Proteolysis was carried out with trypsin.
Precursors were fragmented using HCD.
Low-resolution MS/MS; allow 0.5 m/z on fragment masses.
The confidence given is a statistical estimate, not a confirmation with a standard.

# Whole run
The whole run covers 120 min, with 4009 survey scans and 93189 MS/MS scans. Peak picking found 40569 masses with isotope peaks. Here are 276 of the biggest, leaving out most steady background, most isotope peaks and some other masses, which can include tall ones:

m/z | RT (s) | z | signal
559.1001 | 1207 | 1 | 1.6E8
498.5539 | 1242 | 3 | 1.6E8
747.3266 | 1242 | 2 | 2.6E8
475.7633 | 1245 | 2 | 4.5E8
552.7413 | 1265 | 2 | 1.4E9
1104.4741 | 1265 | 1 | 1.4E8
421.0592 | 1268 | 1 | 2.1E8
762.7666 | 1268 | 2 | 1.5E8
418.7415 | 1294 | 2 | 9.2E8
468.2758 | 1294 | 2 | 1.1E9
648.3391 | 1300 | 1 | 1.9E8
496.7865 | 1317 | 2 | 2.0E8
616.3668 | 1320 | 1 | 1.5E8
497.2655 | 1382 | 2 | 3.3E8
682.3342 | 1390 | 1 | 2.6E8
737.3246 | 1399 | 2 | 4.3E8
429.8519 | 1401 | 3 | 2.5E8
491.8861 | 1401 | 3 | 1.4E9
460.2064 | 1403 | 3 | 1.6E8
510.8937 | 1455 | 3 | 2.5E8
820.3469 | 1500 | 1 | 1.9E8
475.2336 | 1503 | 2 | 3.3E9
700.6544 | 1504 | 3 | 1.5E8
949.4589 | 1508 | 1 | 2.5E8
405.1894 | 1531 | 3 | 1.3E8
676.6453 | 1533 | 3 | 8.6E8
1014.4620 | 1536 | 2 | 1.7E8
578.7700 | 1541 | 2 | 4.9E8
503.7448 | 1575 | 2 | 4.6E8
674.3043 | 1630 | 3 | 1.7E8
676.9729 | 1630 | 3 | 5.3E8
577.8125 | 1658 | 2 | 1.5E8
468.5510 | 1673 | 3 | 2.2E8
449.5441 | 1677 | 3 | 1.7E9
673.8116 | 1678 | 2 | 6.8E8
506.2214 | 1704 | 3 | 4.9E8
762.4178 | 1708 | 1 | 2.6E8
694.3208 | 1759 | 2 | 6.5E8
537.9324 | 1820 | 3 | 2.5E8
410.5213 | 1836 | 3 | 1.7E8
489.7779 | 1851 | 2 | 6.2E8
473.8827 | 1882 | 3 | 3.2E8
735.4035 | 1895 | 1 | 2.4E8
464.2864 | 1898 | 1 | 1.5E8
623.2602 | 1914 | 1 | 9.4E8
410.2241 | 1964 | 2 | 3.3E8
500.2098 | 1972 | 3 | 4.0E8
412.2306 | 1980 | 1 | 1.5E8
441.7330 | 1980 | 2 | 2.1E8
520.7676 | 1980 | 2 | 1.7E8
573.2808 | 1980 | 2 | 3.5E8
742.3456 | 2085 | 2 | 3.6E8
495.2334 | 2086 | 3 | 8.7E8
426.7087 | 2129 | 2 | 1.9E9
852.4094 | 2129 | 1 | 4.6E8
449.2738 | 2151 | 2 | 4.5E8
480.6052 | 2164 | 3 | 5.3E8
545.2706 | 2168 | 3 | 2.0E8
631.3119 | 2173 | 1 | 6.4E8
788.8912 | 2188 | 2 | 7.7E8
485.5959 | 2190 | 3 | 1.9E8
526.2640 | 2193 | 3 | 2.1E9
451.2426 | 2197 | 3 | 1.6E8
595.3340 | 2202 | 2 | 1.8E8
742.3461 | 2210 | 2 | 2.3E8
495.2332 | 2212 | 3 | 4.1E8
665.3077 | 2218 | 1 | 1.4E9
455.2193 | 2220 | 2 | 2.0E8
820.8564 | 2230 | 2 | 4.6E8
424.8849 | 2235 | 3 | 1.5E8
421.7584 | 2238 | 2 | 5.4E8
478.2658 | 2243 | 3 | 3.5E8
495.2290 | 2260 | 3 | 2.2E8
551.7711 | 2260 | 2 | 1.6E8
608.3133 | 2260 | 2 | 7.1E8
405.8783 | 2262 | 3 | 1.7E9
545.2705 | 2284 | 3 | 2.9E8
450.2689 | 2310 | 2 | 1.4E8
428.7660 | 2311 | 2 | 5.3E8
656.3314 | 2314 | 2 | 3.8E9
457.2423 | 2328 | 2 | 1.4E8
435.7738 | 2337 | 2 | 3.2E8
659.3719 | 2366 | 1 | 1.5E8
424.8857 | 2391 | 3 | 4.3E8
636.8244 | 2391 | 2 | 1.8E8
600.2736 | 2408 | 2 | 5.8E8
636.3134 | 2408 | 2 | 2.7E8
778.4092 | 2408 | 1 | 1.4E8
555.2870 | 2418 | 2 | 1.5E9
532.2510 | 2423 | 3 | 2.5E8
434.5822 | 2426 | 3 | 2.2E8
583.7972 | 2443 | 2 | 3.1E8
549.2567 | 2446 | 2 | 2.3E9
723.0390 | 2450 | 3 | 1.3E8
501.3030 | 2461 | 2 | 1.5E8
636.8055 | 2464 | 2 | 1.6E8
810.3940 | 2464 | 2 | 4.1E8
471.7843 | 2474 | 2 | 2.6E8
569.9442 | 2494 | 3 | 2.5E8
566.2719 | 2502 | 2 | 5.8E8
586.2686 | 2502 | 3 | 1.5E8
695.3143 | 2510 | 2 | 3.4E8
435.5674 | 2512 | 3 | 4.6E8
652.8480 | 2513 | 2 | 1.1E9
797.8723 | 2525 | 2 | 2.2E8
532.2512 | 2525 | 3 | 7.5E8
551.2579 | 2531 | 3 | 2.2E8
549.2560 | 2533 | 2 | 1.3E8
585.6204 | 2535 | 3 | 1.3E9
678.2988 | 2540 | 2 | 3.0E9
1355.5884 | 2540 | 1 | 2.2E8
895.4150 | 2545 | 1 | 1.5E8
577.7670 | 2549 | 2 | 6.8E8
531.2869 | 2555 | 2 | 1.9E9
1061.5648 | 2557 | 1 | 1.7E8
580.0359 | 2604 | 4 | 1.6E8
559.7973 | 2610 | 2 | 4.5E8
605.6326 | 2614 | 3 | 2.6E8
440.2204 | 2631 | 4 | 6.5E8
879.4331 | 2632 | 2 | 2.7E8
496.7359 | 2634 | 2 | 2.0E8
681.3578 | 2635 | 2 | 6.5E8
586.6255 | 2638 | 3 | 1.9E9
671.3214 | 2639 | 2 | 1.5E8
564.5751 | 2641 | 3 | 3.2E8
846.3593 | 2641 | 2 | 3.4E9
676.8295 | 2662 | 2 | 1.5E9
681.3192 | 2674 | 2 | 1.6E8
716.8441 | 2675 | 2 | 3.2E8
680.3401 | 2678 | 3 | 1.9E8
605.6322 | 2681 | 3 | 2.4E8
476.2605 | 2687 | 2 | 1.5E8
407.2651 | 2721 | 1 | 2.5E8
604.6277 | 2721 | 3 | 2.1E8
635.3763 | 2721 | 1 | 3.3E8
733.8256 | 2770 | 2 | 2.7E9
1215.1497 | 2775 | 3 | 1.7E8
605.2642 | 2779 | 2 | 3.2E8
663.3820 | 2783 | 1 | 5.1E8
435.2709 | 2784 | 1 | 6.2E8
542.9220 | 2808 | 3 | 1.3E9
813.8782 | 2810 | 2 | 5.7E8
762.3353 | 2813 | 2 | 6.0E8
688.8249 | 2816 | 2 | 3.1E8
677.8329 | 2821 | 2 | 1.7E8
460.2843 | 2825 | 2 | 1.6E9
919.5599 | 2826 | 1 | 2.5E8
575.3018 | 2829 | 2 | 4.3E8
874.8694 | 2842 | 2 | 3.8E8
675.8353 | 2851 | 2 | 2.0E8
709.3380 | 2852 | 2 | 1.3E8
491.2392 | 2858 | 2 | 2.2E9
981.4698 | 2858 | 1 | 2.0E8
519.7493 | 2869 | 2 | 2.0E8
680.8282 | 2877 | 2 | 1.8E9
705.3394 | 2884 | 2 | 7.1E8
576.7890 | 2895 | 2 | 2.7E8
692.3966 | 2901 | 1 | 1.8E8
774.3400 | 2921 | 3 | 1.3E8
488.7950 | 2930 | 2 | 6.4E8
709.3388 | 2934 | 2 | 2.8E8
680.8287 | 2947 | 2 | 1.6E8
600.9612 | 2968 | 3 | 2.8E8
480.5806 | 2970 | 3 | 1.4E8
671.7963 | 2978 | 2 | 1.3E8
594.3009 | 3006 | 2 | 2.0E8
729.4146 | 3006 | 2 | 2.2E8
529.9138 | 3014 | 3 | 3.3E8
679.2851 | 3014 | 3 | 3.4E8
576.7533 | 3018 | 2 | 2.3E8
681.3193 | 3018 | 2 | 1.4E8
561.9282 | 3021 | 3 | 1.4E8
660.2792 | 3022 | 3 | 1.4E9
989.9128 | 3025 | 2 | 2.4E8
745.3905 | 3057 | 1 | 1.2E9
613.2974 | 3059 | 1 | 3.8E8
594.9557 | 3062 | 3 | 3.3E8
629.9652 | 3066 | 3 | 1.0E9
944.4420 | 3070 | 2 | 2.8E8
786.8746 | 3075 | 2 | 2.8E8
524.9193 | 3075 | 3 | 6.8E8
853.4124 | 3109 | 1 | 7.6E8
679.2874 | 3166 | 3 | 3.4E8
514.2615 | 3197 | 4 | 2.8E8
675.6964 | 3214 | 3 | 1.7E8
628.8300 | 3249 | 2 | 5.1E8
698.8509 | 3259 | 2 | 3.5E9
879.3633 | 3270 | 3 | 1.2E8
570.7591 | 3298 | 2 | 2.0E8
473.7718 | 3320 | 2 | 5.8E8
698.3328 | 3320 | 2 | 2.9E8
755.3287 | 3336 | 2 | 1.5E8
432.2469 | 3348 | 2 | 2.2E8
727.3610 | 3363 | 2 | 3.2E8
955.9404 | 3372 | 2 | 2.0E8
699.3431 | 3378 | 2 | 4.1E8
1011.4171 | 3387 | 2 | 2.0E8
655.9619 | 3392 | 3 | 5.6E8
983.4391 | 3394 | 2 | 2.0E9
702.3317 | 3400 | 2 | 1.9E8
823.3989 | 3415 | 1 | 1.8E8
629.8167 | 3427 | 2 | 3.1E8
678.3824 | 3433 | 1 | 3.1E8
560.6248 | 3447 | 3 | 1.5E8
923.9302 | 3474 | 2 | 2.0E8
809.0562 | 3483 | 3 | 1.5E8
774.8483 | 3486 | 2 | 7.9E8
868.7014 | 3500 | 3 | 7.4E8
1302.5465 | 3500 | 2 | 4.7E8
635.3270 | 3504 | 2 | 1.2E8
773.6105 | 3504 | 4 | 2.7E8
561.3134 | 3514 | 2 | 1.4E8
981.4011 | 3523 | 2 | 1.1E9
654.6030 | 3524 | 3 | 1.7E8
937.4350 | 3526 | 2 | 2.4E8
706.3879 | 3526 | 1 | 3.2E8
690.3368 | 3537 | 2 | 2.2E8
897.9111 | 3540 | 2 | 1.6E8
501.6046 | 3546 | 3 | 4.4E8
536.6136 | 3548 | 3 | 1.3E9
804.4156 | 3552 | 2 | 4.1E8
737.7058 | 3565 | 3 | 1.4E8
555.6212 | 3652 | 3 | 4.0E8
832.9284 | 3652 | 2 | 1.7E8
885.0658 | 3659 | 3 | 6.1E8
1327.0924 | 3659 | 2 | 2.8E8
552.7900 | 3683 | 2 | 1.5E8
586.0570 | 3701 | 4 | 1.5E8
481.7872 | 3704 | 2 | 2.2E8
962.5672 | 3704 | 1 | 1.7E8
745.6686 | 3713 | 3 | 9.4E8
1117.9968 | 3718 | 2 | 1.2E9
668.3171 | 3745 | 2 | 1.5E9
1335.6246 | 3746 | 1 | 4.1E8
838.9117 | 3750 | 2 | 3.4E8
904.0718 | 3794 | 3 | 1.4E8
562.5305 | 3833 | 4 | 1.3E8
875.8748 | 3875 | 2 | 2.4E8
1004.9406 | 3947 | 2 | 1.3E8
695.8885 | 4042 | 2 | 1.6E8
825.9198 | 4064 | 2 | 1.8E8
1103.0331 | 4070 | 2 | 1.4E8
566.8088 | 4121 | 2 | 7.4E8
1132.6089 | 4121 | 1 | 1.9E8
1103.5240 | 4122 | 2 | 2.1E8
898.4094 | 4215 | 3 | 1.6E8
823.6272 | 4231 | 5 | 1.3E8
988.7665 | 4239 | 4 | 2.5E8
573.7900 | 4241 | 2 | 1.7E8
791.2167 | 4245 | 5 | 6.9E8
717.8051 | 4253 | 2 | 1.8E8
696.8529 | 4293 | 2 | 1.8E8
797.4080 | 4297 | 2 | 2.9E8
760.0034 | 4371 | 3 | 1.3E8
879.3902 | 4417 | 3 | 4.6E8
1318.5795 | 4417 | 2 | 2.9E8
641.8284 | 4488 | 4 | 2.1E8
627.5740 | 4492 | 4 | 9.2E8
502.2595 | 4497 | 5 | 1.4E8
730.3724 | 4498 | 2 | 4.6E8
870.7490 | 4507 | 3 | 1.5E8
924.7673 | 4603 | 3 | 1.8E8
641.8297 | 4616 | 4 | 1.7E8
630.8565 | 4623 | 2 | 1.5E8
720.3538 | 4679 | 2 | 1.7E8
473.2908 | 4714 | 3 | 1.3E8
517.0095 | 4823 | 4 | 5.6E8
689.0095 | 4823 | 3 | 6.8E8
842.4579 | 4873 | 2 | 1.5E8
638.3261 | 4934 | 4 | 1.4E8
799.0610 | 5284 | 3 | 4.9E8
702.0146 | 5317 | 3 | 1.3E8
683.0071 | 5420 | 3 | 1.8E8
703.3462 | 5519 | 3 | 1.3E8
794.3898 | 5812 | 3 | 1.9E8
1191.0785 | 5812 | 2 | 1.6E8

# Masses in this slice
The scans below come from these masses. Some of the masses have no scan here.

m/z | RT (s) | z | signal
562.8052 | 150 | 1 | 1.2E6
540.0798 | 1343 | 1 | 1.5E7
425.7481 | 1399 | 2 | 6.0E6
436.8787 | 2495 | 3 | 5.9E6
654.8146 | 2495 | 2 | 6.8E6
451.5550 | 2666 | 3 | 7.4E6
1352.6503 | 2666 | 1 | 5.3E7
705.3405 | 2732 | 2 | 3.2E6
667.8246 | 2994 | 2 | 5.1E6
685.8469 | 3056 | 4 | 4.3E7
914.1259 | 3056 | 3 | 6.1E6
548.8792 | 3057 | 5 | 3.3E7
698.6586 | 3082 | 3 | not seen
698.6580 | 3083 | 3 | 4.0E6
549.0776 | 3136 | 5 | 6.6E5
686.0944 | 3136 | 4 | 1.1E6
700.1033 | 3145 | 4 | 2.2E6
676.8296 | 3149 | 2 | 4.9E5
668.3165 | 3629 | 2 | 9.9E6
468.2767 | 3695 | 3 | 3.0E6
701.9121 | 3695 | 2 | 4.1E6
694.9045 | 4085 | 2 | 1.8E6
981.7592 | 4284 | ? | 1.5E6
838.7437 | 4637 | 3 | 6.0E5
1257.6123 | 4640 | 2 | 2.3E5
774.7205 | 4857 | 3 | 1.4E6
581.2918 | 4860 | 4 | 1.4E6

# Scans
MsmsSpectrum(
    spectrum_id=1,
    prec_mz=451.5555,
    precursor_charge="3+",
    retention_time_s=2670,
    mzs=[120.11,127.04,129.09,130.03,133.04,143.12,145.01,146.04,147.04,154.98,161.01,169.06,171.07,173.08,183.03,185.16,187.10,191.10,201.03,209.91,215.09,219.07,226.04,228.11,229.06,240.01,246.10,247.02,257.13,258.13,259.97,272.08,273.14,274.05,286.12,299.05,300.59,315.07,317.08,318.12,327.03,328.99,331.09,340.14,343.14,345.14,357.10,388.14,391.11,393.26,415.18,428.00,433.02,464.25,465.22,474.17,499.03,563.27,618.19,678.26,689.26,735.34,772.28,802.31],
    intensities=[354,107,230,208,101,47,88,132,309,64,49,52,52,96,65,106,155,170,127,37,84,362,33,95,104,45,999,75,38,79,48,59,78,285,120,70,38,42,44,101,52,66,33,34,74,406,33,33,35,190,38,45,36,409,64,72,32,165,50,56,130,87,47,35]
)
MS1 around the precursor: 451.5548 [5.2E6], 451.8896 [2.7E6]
Sequence: C(+57.02)LAEGSGDVAFVK 99%
Peak annotations:
147.04: y_1
246.10: y_2
393.26: y_3
464.25: y_4
563.27: y_5
678.26: y_6
735.34: y_7
274.05: b_2
345.14: b_3
173.08: b_3++
474.17: b_4
618.19: b_6
129.09: y_1-H2O
228.11: y_2-H2O
229.06: y_2-NH3
133.04: a_1
317.08: a_3
120.11: immonium F
465.22: y_4 M+1

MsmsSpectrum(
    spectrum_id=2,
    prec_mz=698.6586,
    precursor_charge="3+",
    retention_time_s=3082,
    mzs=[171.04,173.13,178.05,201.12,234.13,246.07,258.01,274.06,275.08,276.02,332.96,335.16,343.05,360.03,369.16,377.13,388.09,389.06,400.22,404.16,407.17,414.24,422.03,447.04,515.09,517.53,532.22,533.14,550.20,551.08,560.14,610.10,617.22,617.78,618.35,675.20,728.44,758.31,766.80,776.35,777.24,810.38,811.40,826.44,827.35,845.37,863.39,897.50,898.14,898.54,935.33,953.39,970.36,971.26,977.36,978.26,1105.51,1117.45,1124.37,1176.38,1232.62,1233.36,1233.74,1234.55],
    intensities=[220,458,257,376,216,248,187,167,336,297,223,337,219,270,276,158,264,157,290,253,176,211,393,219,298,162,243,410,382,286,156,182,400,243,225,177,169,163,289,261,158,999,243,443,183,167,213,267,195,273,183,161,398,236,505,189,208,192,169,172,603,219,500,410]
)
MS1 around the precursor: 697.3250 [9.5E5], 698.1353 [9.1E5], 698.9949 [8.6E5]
Sequence: KAVTDC(+57.02)TSNFC(+57.02)LFQSTSK 99%
Peak annotations:
234.13: y_2
335.16: y_3
422.03: y_4
550.20: y_5
810.38: y_7
970.36: y_8
1117.45: y_9
898.54: y_15++
400.22: b_4
201.12: b_4++
515.09: b_5
258.01: b_5++
675.20: b_6
776.35: b_7
863.39: b_8
977.36: b_9
1124.37: b_10
404.16: y_4-H2O
532.22: y_5-H2O
533.14: y_5-NH3
953.39: y_8-NH3
758.31: b_7-H2O
845.37: b_8-H2O
777.24: b_7 M+1
811.40: y_7 M+1
971.26: y_8 M+1
978.26: b_9 M+1

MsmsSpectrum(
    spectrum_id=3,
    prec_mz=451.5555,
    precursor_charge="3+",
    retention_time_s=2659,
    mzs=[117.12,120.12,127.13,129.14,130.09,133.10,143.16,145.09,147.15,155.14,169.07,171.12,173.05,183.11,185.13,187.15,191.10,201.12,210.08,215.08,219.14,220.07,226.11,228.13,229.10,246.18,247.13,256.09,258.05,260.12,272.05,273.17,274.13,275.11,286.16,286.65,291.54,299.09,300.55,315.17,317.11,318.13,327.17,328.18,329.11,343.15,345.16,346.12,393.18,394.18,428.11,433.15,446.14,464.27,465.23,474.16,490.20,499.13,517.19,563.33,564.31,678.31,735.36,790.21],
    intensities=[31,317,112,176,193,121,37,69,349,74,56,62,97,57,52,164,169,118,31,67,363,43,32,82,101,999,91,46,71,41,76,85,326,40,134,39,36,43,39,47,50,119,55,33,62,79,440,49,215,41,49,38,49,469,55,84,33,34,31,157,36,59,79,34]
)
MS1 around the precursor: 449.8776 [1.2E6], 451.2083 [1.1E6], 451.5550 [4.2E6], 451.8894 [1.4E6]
Same precursor as scan 1 and at about the same time. The peaks in common include that scan's b_4, y_1, y_2, y_3, y_4, y_5, y_6 and y_7.
Sequence: C(+57.02)LAEGSGDVAFVK 99%
Peak annotations:
147.15: y_1
246.18: y_2
393.18: y_3
464.27: y_4
563.33: y_5
678.31: y_6
735.36: y_7
274.13: b_2
345.16: b_3
173.05: b_3++
474.16: b_4
790.21: b_8
129.14: y_1-H2O
130.09: y_1-NH3
228.13: y_2-H2O
229.10: y_2-NH3
256.09: b_2-H2O
327.17: b_3-H2O
133.10: a_1
317.11: a_3
120.12: immonium F
394.18: y_3 M+1
465.23: y_4 M+1
564.31: y_5 M+1

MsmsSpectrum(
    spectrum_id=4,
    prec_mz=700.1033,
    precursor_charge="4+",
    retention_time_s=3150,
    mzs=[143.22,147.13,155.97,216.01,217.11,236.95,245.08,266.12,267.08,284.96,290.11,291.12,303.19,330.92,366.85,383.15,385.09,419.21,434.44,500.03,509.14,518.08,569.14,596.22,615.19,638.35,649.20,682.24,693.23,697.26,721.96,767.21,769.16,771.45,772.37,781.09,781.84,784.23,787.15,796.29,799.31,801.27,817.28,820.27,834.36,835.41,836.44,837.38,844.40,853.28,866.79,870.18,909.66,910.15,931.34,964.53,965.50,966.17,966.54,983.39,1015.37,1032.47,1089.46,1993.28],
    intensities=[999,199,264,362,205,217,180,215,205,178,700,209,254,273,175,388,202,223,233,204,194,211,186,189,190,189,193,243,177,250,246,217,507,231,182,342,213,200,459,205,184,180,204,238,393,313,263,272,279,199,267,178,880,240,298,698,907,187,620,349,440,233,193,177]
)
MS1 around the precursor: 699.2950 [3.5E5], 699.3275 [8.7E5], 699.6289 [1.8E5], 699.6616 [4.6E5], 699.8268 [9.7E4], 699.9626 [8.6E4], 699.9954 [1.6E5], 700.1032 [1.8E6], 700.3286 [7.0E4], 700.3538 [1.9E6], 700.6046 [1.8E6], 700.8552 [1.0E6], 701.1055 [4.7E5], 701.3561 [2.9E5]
Sequence: (+57.02)-IFTNDADFSGITNDHKPAVSQVVHK 65%; alternatively none of these 35%
Peak annotations:
147.13: y_1
383.15: y_3
697.26: y_6
796.29: y_7
434.44: y_8++
964.53: y_9
837.38: y_15++
419.21: b_3
834.36: b_7
853.28: b_15++
966.17: b_17++
266.12: y_2-H2O
771.45: y_14-H2O++
817.28: b_7-NH3
844.40: b_15-H2O++
290.11: a_2

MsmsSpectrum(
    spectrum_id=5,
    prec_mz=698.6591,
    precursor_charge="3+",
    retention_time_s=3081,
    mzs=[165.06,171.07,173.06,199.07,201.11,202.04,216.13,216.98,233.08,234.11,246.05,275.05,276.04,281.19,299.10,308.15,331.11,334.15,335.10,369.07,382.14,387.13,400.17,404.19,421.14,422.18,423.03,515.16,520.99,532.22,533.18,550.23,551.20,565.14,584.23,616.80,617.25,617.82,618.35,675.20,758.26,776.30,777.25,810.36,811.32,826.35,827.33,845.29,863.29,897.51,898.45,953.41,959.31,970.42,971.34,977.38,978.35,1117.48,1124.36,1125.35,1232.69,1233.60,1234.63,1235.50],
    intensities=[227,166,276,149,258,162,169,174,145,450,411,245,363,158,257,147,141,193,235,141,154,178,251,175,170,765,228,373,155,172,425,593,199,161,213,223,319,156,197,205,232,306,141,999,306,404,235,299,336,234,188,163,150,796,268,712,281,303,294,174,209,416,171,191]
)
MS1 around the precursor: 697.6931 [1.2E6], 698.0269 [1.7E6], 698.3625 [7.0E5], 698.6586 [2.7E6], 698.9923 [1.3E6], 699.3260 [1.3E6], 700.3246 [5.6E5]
The same precursor as scan 2 and at about the same time. Shared peaks include that scan's b_10, y_2, y_3, y_4, y_5, y_7, y_8 and y_9.
Sequence: KAVTDC(+57.02)TSNFC(+57.02)LFQSTSK 99%
Peak annotations:
234.11: y_2
335.10: y_3
422.18: y_4
550.23: y_5
276.04: y_5++
810.36: y_7
970.42: y_8
1117.48: y_9
299.10: b_3
400.17: b_4
201.11: b_4++
515.16: b_5
675.20: b_6
776.30: b_7
863.29: b_8
977.38: b_9
1124.36: b_10
404.19: y_4-H2O
532.22: y_5-H2O
533.18: y_5-NH3
953.41: y_8-NH3
281.19: b_3-H2O
382.14: b_4-H2O
758.26: b_7-H2O
845.29: b_8-H2O
423.03: y_4 M+1
551.20: y_5 M+1
777.25: b_7 M+1
811.32: y_7 M+1
971.34: y_8 M+1
978.35: b_9 M+1
1125.35: b_10 M+1

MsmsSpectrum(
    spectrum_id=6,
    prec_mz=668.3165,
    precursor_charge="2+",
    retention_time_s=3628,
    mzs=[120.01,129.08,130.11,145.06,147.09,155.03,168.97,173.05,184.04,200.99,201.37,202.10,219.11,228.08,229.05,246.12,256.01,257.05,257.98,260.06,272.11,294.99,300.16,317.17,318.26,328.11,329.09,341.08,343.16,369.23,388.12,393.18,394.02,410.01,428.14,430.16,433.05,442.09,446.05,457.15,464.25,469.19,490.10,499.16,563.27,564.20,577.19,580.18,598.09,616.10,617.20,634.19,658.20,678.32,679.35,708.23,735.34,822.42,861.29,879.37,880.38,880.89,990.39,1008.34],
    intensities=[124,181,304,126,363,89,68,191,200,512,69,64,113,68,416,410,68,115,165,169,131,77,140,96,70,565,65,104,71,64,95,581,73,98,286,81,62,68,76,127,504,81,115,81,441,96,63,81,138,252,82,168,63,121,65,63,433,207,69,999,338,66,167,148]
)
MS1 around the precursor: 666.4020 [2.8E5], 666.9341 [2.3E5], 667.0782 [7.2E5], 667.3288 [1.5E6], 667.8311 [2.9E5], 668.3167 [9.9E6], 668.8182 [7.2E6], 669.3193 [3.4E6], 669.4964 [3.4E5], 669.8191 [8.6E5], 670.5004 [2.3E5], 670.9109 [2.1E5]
Compared with scan 1, the neutral mass is about 17.03 Da lighter. Recurring here: scan 1's y_1, y_2, y_3, y_4, y_5, y_6 and y_7. Shifted by that mass: scan 1's b_2 to 257.05, b_3 to 328.11, b_4 to 457.15.
Sequence: C(+39.99)LAEGSGDVAFVK 70%; alternatively none of these 30%
Peak annotations:
147.09: y_1
246.12: y_2
393.18: y_3
464.25: y_4
563.27: y_5
678.32: y_6
735.34: y_7
822.42: y_8
879.37: y_9
1008.34: y_10
257.05: b_2
328.11: b_3
457.15: b_4
658.20: b_7
129.08: y_1-H2O
228.08: y_2-H2O
861.29: y_9-H2O
990.39: y_10-H2O
229.05: a_2
300.16: a_3
120.01: immonium F
394.02: y_3 M+1
564.20: y_5 M+1
679.35: y_6 M+1
880.38: y_9 M+1

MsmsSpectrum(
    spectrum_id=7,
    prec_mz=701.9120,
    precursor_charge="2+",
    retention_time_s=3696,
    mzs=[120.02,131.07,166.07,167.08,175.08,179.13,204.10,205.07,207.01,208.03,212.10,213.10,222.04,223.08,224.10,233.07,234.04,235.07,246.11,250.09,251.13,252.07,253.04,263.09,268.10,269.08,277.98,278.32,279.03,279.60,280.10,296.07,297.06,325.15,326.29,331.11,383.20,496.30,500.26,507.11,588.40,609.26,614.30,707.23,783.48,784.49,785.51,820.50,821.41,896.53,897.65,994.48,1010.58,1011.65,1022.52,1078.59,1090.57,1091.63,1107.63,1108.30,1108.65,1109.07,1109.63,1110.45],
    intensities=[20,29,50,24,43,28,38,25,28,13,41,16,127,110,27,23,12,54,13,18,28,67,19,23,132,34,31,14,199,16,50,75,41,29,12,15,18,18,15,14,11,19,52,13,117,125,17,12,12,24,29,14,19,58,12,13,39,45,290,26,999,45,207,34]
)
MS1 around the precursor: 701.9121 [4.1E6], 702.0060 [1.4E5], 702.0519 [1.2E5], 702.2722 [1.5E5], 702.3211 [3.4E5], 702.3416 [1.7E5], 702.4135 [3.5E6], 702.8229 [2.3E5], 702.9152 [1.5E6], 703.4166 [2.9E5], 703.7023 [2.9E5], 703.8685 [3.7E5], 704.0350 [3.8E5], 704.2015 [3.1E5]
Sequence: (+57.02)-THPNLPVSVILR 40%; alternatively TH(+57.02)PNLPVSVILR 35%; alternatively none of these 25%
Peak annotations for the first candidate:
175.08: y_1
783.48: y_7
896.53: y_8
1107.63: y_10
296.07: b_2
1090.57: y_10-NH3
277.98: b_2-H2O
279.03: b_2-NH3
131.07: a_1
268.10: a_2

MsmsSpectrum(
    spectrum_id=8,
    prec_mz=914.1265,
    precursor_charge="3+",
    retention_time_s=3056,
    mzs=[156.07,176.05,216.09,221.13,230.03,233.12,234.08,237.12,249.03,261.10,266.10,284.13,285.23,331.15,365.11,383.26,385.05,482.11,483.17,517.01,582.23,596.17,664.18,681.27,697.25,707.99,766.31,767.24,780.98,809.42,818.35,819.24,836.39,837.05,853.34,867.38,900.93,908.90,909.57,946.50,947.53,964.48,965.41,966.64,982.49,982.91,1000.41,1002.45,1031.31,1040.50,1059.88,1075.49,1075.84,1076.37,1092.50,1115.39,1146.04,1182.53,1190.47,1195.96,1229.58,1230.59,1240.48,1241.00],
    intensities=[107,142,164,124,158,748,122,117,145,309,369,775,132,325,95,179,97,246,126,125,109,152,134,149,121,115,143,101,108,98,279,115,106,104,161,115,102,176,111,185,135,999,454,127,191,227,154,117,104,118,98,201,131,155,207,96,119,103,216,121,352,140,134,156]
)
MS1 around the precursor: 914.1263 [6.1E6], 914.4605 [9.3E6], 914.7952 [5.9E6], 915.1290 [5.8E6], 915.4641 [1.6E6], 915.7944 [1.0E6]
Sequence: IFTNDADFSGITNDHKPAVSQVVHK 99%
Peak annotations:
284.13: y_2
383.26: y_3
482.11: y_4
697.25: y_6
867.38: y_8
964.48: y_9
1092.50: y_10
1229.58: y_11
837.05: y_15++
908.90: y_17++
982.91: y_18++
1075.84: y_20++
1190.47: y_22++
1241.00: y_23++
261.10: b_2
266.10: y_2-H2O
365.11: y_3-H2O
946.50: y_9-H2O
233.12: a_2
1040.50: y_19++ or a_10
947.53: y_9-H2O M+1
965.41: y_9 M+1
1230.59: y_11 M+1

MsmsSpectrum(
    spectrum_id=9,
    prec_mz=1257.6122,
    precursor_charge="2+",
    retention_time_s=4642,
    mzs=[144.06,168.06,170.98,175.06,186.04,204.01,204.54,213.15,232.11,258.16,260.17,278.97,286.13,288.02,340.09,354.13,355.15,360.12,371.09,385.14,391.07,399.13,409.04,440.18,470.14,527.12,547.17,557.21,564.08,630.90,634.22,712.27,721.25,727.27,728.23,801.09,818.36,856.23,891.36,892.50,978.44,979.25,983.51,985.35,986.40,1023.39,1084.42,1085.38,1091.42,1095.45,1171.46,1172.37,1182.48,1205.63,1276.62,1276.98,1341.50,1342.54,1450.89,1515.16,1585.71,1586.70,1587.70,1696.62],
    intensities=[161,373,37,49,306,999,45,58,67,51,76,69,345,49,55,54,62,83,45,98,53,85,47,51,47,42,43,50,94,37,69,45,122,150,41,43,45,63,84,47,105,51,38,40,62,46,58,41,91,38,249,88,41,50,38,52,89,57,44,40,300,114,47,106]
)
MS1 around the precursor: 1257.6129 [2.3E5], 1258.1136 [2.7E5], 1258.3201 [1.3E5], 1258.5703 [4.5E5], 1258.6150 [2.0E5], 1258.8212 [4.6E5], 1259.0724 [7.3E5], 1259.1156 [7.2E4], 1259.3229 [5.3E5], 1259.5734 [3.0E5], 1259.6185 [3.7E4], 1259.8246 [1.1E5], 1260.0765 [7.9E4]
Sequence: IGDLVSTDQPFGLSVEEYGFQGR 99%
Peak annotations:
175.06: y_1
232.11: y_2
360.12: y_3
564.08: y_5
727.27: y_6
856.23: y_7
985.35: y_8
1084.42: y_9
1171.46: y_10
1341.50: y_12
1585.71: y_14
170.98: b_2
286.13: b_3
399.13: b_4
547.17: y_5-NH3
258.16: a_3
371.09: a_4
470.14: a_5
557.21: a_6
728.23: y_6 M+1
1085.38: y_9 M+1
1172.37: y_10 M+1
1342.54: y_12 M+1
1586.70: y_14 M+1

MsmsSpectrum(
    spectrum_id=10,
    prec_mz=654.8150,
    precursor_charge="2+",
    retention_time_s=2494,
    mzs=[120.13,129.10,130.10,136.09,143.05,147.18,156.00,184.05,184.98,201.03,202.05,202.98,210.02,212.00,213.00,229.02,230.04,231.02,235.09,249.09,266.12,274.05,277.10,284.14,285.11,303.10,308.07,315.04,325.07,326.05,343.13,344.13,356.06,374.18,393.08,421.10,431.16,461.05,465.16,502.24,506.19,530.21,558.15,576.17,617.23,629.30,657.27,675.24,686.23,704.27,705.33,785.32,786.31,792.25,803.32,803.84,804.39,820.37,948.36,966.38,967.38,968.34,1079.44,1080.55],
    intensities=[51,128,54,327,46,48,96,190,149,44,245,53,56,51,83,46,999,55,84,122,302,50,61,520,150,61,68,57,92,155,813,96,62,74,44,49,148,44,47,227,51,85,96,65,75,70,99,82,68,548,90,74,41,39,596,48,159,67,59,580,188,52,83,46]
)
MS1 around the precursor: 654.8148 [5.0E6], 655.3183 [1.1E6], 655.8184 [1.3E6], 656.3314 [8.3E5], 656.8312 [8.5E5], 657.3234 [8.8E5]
Sequence: NDLYVSDAFHK 99%
Peak annotations:
147.18: y_1
284.14: y_2
431.16: y_3
502.24: y_4
617.23: y_5
704.27: y_6
803.32: y_7
966.38: y_8
1079.44: y_9
230.04: b_2
343.13: b_3
506.19: b_4
129.10: y_1-H2O
266.12: y_2-H2O
686.23: y_6-H2O
785.32: y_7-H2O
948.36: y_8-H2O
212.00: b_2-H2O
213.00: b_2-NH3
325.07: b_3-H2O
326.05: b_3-NH3
675.24: b_6-NH3
202.05: a_2
315.04: a_3
120.13: immonium F
136.09: immonium Y
705.33: y_6 M+1
967.38: y_8 M+1
1080.55: y_9 M+1

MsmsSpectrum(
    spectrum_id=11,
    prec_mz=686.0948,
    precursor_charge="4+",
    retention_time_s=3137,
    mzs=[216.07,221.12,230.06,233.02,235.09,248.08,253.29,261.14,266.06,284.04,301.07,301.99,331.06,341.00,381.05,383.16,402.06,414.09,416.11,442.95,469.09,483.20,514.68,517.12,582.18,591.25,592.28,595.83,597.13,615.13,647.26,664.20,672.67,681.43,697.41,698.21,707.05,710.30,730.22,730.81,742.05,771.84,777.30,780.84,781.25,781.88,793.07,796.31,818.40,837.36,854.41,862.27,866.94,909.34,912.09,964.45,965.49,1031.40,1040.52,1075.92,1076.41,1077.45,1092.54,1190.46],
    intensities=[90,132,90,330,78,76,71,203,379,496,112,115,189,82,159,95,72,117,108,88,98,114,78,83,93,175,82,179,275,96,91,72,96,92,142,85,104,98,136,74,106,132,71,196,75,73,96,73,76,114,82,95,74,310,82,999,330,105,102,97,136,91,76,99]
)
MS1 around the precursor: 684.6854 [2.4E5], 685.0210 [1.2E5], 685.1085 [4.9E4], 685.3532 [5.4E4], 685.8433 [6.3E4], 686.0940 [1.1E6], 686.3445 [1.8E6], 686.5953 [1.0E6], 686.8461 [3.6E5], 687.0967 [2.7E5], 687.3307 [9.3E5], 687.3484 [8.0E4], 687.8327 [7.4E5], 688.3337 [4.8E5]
Against scan 8, this peptide measures about 0.99 Da heavier. Shared peaks include that scan's y_3, y_6, y_9, y_10, y_15++, y_17++, y_20++ and y_22++.
Sequence: IFTNDADFSGITN(+0.98)DHKPAVSQVVHK 95%
Peak annotations:
284.04: y_2
383.16: y_3
697.41: y_6
796.31: y_7
964.45: y_9
1092.54: y_10
730.22: y_13++
780.84: y_14++
837.36: y_15++
909.34: y_17++
1040.52: y_19++
1075.92: y_20++
1190.46: y_22++
261.14: b_2
591.25: b_5
777.30: b_7
266.06: y_2-H2O
233.02: a_2
592.28: b_5 M+1
965.49: y_9 M+1

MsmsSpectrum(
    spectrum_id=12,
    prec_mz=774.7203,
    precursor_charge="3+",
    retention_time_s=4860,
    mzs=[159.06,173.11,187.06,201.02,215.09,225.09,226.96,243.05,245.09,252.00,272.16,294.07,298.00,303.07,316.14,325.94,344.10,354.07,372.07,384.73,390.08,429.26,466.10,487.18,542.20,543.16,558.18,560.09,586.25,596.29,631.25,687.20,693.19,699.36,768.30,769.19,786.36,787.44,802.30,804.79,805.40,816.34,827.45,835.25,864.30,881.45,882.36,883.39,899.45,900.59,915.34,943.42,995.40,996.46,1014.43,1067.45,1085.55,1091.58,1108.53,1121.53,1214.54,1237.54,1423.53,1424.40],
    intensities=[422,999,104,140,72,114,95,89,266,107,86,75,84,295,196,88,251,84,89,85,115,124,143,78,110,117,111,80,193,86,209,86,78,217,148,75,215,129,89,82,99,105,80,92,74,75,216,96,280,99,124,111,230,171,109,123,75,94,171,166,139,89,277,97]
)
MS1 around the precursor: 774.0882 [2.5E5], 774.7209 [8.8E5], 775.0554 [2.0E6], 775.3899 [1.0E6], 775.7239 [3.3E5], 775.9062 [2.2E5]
Sequence: TVGGKEDVIWELLNHAQEHF 99%
Peak annotations:
303.07: y_2
560.09: y_4
631.25: y_5
316.14: y_5++
768.30: y_6
882.36: y_7
995.40: y_8
1108.53: y_9
1237.54: y_10
1423.53: y_11
201.02: b_2
687.20: b_7
344.10: b_7++
786.36: b_8
899.45: b_9
1085.55: b_10
1214.54: b_11
542.20: y_4-H2O
864.30: y_7-H2O
881.45: b_9-H2O
173.11: a_2
384.73: y_6++ or b_8-H2O++
543.16: y_4-NH3 or b_10++
159.06: immonium W
769.19: y_6 M+1
787.44: b_8 M+1
883.39: y_7 M+1
900.59: b_9 M+1
996.46: y_8 M+1
1424.40: y_11 M+1

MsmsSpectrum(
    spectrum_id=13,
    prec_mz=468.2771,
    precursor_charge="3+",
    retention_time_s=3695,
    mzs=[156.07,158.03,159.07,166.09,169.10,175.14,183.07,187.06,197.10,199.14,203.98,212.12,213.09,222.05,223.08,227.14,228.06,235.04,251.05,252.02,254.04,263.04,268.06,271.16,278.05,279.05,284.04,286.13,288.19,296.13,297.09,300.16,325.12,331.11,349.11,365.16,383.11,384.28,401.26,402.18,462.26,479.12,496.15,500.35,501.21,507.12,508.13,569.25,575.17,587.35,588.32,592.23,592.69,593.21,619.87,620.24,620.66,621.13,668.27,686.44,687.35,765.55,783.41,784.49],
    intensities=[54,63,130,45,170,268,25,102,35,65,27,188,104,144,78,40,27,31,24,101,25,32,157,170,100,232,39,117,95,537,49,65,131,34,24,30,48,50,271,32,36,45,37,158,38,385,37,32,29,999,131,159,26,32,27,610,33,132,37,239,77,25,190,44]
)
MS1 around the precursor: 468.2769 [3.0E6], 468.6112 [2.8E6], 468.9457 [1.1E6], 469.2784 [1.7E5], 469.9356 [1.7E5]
Sequence: (+57.02)-THPNLPVSVILR 75%; alternatively TH(+57.02)PNLPVSVILR 15%
Peak annotations for the first candidate:
175.14: y_1
288.19: y_2
401.26: y_3
500.35: y_4
587.35: y_5
686.44: y_6
783.41: y_7
159.07: b_1
296.13: b_2
507.12: b_4
620.24: b_5
158.03: y_1-NH3
271.16: y_2-NH3
384.28: y_3-NH3
278.05: b_2-H2O
268.06: a_2
365.16: a_3
402.18: y_3 M+1
501.21: y_4 M+1
508.13: b_4 M+1
588.32: y_5 M+1
687.35: y_6 M+1
784.49: y_7 M+1

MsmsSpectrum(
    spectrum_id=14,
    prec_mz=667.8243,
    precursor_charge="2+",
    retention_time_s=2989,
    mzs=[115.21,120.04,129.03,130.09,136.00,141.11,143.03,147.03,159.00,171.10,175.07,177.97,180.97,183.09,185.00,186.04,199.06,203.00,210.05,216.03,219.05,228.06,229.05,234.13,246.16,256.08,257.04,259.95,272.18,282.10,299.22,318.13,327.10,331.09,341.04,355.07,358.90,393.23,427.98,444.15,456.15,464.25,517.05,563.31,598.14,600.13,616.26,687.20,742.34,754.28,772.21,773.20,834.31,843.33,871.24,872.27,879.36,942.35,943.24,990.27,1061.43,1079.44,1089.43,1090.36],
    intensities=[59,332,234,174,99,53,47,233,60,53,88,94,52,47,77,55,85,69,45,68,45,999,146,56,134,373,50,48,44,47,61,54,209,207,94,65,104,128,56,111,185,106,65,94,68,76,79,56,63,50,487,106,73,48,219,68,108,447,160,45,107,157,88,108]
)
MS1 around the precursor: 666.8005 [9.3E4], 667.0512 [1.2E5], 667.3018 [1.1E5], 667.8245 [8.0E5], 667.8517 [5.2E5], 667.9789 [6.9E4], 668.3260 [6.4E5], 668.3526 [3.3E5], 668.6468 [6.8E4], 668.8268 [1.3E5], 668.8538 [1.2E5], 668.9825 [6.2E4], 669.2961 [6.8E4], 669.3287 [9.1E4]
Sequence: C(+57.02)LAEGSGD(-18.01)VAFVK 25%; alternatively C(+57.02)LAE(-18.01)GSGDVAFVK 10%; alternatively C(+57.02)LAEGS(-18.01)GDVAFVK 5%; alternatively none of these 60%
Peak annotations for the first candidate:
147.03: y_1
246.16: y_2
393.23: y_3
464.25: y_4
563.31: y_5
331.09: y_6++
1061.43: y_11
772.21: b_8
871.24: b_9
942.35: b_10
1089.43: b_11
129.03: y_1-H2O
228.06: y_2-H2O
256.08: b_2-H2O
327.10: b_3-H2O
456.15: b_4-H2O
600.13: b_6-H2O
754.28: b_8-H2O
120.04: immonium F
773.20: b_8 M+1
872.27: b_9 M+1
943.24: b_10 M+1

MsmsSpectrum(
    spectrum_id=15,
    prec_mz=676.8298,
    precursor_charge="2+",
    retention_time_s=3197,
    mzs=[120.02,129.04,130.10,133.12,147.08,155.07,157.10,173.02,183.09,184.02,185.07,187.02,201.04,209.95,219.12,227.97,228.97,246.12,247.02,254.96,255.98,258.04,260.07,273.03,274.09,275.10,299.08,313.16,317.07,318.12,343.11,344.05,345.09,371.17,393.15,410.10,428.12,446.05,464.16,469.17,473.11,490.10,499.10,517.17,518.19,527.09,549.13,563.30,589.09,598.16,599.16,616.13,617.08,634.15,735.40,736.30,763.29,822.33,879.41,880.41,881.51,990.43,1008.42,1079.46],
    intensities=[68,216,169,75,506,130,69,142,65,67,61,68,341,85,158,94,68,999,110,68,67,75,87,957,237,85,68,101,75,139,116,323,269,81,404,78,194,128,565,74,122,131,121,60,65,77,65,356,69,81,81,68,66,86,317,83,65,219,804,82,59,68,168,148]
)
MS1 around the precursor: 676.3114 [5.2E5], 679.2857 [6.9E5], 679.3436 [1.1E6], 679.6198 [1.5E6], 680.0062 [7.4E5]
Same neutral mass as scan 1, in a different charge state, but 9 min later. Shared peaks include that scan's b_2, b_3, y_1, y_2, y_3, y_4, y_5 and y_7.
Sequence: C(+57.02)LAEGSGDVAFVK 99%
Peak annotations:
147.08: y_1
246.12: y_2
393.15: y_3
464.16: y_4
563.30: y_5
735.40: y_7
822.33: y_8
879.41: y_9
1008.42: y_10
1079.46: y_11
274.09: b_2
345.09: b_3
129.04: y_1-H2O
990.43: y_10-H2O
133.12: a_1
317.07: a_3
446.05: a_4
120.02: immonium F
736.30: y_7 M+1
880.41: y_9 M+1

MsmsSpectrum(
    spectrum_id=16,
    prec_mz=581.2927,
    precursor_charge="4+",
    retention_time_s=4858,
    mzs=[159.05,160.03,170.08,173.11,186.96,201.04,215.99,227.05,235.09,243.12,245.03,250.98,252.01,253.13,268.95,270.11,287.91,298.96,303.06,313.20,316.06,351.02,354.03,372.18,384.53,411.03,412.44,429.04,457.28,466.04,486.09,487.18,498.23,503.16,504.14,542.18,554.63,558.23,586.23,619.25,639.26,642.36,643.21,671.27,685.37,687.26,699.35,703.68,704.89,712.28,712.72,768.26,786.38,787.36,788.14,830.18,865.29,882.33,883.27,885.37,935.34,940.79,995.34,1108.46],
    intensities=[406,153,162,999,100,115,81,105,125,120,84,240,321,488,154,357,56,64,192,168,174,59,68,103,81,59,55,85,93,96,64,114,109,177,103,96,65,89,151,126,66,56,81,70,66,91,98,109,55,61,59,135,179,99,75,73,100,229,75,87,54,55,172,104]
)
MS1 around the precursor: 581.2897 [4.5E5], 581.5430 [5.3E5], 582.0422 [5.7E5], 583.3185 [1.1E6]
Same neutral mass as scan 12, at another charge and at about the same time. Shared peaks include that scan's b_7, b_8, y_2, y_5++, y_6, y_7, y_8 and y_9.
Sequence: TVGGKEDVIWELLNHAQEHF 99%
Peak annotations:
303.06: y_2
316.06: y_5++
768.26: y_6
882.33: y_7
995.34: y_8
498.23: y_8++
1108.46: y_9
554.63: y_9++
619.25: y_10++
201.04: b_2
687.26: b_7
786.38: b_8
542.18: y_4-H2O
865.29: y_7-NH3
173.11: a_2
159.05: immonium W
787.36: b_8 M+1
883.27: y_7 M+1

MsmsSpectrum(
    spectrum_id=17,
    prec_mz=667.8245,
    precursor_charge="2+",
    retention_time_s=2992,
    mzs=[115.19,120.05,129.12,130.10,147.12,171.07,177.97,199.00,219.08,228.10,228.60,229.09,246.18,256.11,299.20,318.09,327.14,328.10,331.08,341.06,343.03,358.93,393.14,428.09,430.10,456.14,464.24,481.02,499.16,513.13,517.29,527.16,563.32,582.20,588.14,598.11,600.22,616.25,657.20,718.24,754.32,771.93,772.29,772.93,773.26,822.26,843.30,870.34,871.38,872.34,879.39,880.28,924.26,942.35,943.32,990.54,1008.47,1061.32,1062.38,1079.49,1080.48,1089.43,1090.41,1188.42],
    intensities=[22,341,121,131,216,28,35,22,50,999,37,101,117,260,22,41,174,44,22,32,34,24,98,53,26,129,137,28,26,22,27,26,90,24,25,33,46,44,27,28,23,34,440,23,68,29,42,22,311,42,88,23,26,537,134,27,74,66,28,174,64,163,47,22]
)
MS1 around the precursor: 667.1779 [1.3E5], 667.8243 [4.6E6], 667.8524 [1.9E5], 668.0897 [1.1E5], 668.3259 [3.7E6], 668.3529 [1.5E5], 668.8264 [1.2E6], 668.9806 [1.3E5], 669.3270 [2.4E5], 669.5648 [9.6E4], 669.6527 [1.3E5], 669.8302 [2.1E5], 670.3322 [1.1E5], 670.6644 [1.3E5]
Sequence: no reliable match

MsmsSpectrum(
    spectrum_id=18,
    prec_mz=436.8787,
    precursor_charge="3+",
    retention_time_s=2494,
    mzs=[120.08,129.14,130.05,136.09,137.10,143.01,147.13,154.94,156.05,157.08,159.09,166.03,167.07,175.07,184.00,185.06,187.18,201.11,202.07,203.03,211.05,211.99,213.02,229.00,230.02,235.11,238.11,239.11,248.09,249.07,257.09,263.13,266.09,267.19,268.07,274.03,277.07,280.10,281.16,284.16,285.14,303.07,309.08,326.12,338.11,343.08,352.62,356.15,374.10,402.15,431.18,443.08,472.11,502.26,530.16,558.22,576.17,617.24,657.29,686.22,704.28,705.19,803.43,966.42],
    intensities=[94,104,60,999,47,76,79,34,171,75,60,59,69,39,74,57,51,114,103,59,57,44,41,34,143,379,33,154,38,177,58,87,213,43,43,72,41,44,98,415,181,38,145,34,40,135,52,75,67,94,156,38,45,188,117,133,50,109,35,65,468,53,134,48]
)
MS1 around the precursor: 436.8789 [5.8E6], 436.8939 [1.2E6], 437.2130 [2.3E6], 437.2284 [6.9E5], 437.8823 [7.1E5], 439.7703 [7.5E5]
Same neutral mass as scan 10, in a different charge state and at about the same time. Recurring here: that scan's y_1, y_2, y_3, y_4, y_5, y_6, y_7 and y_8.
Sequence: NDLYVSDAFHK 99%
Peak annotations:
147.13: y_1
284.16: y_2
431.18: y_3
502.26: y_4
617.24: y_5
309.08: y_5++
704.28: y_6
352.62: y_6++
803.43: y_7
402.15: y_7++
966.42: y_8
230.02: b_2
343.08: b_3
303.07: b_5++
129.14: y_1-H2O
266.09: y_2-H2O
326.12: b_3-NH3
120.08: immonium F
136.09: immonium Y
705.19: y_6 M+1

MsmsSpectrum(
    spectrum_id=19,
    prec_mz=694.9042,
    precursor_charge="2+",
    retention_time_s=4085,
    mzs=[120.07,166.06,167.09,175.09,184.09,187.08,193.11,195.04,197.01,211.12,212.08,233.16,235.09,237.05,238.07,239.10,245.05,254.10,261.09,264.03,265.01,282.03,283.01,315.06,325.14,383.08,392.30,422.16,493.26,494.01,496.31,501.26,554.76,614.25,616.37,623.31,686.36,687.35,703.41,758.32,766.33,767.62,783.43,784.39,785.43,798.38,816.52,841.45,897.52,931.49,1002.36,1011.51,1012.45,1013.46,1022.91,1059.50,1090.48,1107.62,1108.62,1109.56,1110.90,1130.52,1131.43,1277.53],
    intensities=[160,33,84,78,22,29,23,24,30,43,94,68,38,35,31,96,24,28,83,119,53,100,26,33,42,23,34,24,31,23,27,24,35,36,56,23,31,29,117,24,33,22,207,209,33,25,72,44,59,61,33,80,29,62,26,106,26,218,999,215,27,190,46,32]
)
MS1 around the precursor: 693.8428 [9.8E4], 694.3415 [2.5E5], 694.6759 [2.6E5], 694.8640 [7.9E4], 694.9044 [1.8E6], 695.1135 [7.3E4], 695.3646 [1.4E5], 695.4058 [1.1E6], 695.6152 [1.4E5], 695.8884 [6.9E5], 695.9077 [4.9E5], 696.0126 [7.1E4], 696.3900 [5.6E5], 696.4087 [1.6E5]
Sequence: (+43.01)-THPNLPVSVILR 85%; alternatively none of these 15%
Peak annotations:
175.09: y_1
783.43: y_7
392.30: y_7++
1107.62: y_10
282.03: b_2
493.26: b_4
703.41: b_6
766.33: y_7-NH3
264.03: b_2-H2O
784.39: b_7-H2O
254.10: a_2

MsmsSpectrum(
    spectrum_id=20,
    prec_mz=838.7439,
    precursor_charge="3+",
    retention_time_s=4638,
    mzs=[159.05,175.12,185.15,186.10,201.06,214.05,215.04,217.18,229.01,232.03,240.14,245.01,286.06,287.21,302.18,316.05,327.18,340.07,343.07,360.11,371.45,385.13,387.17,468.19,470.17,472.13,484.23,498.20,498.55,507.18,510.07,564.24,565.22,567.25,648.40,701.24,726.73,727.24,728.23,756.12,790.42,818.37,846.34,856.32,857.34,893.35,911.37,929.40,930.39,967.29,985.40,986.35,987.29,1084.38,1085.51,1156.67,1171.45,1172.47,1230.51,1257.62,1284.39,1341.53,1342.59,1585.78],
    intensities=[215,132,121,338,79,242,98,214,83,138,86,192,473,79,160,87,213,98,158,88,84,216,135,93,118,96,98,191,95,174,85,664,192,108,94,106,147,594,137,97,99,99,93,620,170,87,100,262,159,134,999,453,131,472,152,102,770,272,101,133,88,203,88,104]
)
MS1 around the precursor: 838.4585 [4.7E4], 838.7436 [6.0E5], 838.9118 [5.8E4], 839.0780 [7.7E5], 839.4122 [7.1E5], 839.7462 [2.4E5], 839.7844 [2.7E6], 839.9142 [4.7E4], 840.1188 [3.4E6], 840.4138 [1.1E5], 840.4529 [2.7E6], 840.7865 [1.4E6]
Same neutral mass as scan 9, at another charge and at about the same time. Recurring here: scan 9's y_5, y_6, y_7, y_8, y_9, y_10, y_12 and y_14.
Sequence: IGDLVSTDQPFGLSVEEYGFQGR 99%
Peak annotations:
175.12: y_1
232.03: y_2
360.11: y_3
507.18: y_4
564.24: y_5
727.24: y_6
856.32: y_7
985.40: y_8
1084.38: y_9
1171.45: y_10
1341.53: y_12
1585.78: y_14
286.06: b_3
498.20: b_5
929.40: b_9
1230.51: b_12
214.05: y_2-H2O
343.07: y_3-NH3
567.25: b_6-H2O
911.37: b_9-H2O
565.22: y_5 M+1
728.23: y_6 M+1
930.39: b_9 M+1
986.35: y_8 M+1
1085.51: y_9 M+1
1342.59: y_12 M+1

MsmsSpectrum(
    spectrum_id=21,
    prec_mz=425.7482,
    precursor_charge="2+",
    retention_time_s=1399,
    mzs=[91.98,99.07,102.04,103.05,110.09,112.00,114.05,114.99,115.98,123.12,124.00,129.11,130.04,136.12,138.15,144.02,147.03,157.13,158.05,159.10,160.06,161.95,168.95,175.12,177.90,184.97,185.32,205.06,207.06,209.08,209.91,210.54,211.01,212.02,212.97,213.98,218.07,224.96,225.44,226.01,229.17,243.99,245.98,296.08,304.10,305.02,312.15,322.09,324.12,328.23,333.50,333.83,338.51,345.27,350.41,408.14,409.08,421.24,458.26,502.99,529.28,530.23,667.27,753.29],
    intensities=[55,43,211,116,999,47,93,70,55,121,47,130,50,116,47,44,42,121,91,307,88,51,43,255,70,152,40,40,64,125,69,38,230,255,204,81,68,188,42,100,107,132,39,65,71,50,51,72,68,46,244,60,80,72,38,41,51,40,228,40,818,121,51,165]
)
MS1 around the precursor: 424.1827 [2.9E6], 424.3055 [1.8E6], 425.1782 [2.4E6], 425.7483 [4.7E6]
Sequence: PSHAIVAR 99%
Peak annotations:
175.12: y_1
245.98: y_2
345.27: y_3
458.26: y_4
529.28: y_5
753.29: y_7
184.97: b_2
322.09: b_3
229.17: y_2-NH3
328.23: y_3-NH3
304.10: b_3-H2O
157.13: a_2 or y_1-H2O
110.09: immonium H
530.23: y_5 M+1

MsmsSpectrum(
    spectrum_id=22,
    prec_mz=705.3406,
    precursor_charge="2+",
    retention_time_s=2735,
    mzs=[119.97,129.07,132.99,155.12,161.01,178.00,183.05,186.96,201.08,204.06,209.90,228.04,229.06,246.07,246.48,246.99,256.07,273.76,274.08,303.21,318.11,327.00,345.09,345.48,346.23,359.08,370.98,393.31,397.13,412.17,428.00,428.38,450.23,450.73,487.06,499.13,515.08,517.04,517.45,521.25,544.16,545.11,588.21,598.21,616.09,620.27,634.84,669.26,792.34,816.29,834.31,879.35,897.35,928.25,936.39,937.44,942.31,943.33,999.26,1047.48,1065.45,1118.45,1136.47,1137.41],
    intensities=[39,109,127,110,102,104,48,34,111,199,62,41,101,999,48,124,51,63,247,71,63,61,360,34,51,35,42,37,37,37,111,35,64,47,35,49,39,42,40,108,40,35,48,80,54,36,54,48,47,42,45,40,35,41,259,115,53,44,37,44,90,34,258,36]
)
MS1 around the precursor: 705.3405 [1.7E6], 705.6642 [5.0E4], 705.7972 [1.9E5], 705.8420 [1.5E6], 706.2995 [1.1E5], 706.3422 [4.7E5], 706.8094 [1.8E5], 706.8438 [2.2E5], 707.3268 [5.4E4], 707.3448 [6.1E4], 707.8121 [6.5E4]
Sequence: no confident match

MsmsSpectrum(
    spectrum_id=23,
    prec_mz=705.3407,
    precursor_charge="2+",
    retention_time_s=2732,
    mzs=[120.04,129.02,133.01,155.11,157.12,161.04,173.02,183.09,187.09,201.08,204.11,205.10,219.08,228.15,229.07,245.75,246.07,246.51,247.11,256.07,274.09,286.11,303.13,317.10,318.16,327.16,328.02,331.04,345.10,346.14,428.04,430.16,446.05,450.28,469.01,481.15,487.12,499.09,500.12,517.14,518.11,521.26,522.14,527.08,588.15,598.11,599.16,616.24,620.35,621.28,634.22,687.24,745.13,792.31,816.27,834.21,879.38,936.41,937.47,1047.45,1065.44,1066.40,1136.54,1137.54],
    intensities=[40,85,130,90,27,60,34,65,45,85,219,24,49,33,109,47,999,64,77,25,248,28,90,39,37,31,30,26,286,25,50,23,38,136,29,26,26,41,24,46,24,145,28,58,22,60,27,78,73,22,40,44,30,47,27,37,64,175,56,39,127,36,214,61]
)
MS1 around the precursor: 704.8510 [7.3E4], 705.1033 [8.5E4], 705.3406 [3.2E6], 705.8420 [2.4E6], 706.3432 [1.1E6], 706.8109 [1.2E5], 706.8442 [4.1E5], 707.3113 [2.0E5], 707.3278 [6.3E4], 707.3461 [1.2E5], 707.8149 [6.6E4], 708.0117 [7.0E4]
Sequence: no reliable match

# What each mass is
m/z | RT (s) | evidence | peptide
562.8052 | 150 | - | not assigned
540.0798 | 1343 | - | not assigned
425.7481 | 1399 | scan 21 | PSHAIVAR
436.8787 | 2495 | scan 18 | NDLYVSDAFHK
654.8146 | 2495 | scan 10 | NDLYVSDAFHK
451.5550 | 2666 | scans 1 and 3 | C(+57.02)LAEGSGDVAFVK
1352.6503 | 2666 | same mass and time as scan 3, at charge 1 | C(+57.02)LAEGSGDVAFVK
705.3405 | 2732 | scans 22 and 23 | not assigned
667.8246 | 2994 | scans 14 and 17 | C(+57.02)LAEGSGD(-18.01)VAFVK (only a guess)
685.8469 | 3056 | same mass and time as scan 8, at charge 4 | IFTNDADFSGITNDHKPAVSQVVHK
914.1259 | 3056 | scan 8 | IFTNDADFSGITNDHKPAVSQVVHK
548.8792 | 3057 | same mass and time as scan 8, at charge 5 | IFTNDADFSGITNDHKPAVSQVVHK
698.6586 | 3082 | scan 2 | KAVTDC(+57.02)TSNFC(+57.02)LFQSTSK
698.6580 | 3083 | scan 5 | KAVTDC(+57.02)TSNFC(+57.02)LFQSTSK
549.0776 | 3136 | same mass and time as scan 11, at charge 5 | IFTNDADFSGITN(+0.98)DHKPAVSQVVHK
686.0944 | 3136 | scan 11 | IFTNDADFSGITN(+0.98)DHKPAVSQVVHK
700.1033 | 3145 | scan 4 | (+57.02)-IFTNDADFSGITNDHKPAVSQVVHK (uncertain)
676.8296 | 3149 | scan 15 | C(+57.02)LAEGSGDVAFVK
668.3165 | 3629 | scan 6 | C(+39.99)LAEGSGDVAFVK (uncertain)
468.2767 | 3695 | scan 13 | (+57.02)-THPNLPVSVILR (site uncertain)
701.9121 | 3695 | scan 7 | (+57.02)-THPNLPVSVILR (only a guess)
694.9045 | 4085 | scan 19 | (+43.01)-THPNLPVSVILR
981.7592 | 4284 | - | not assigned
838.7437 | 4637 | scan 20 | IGDLVSTDQPFGLSVEEYGFQGR
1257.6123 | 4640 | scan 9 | IGDLVSTDQPFGLSVEEYGFQGR
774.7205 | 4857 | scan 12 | TVGGKEDVIWELLNHAQEHF
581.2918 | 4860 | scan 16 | TVGGKEDVIWELLNHAQEHF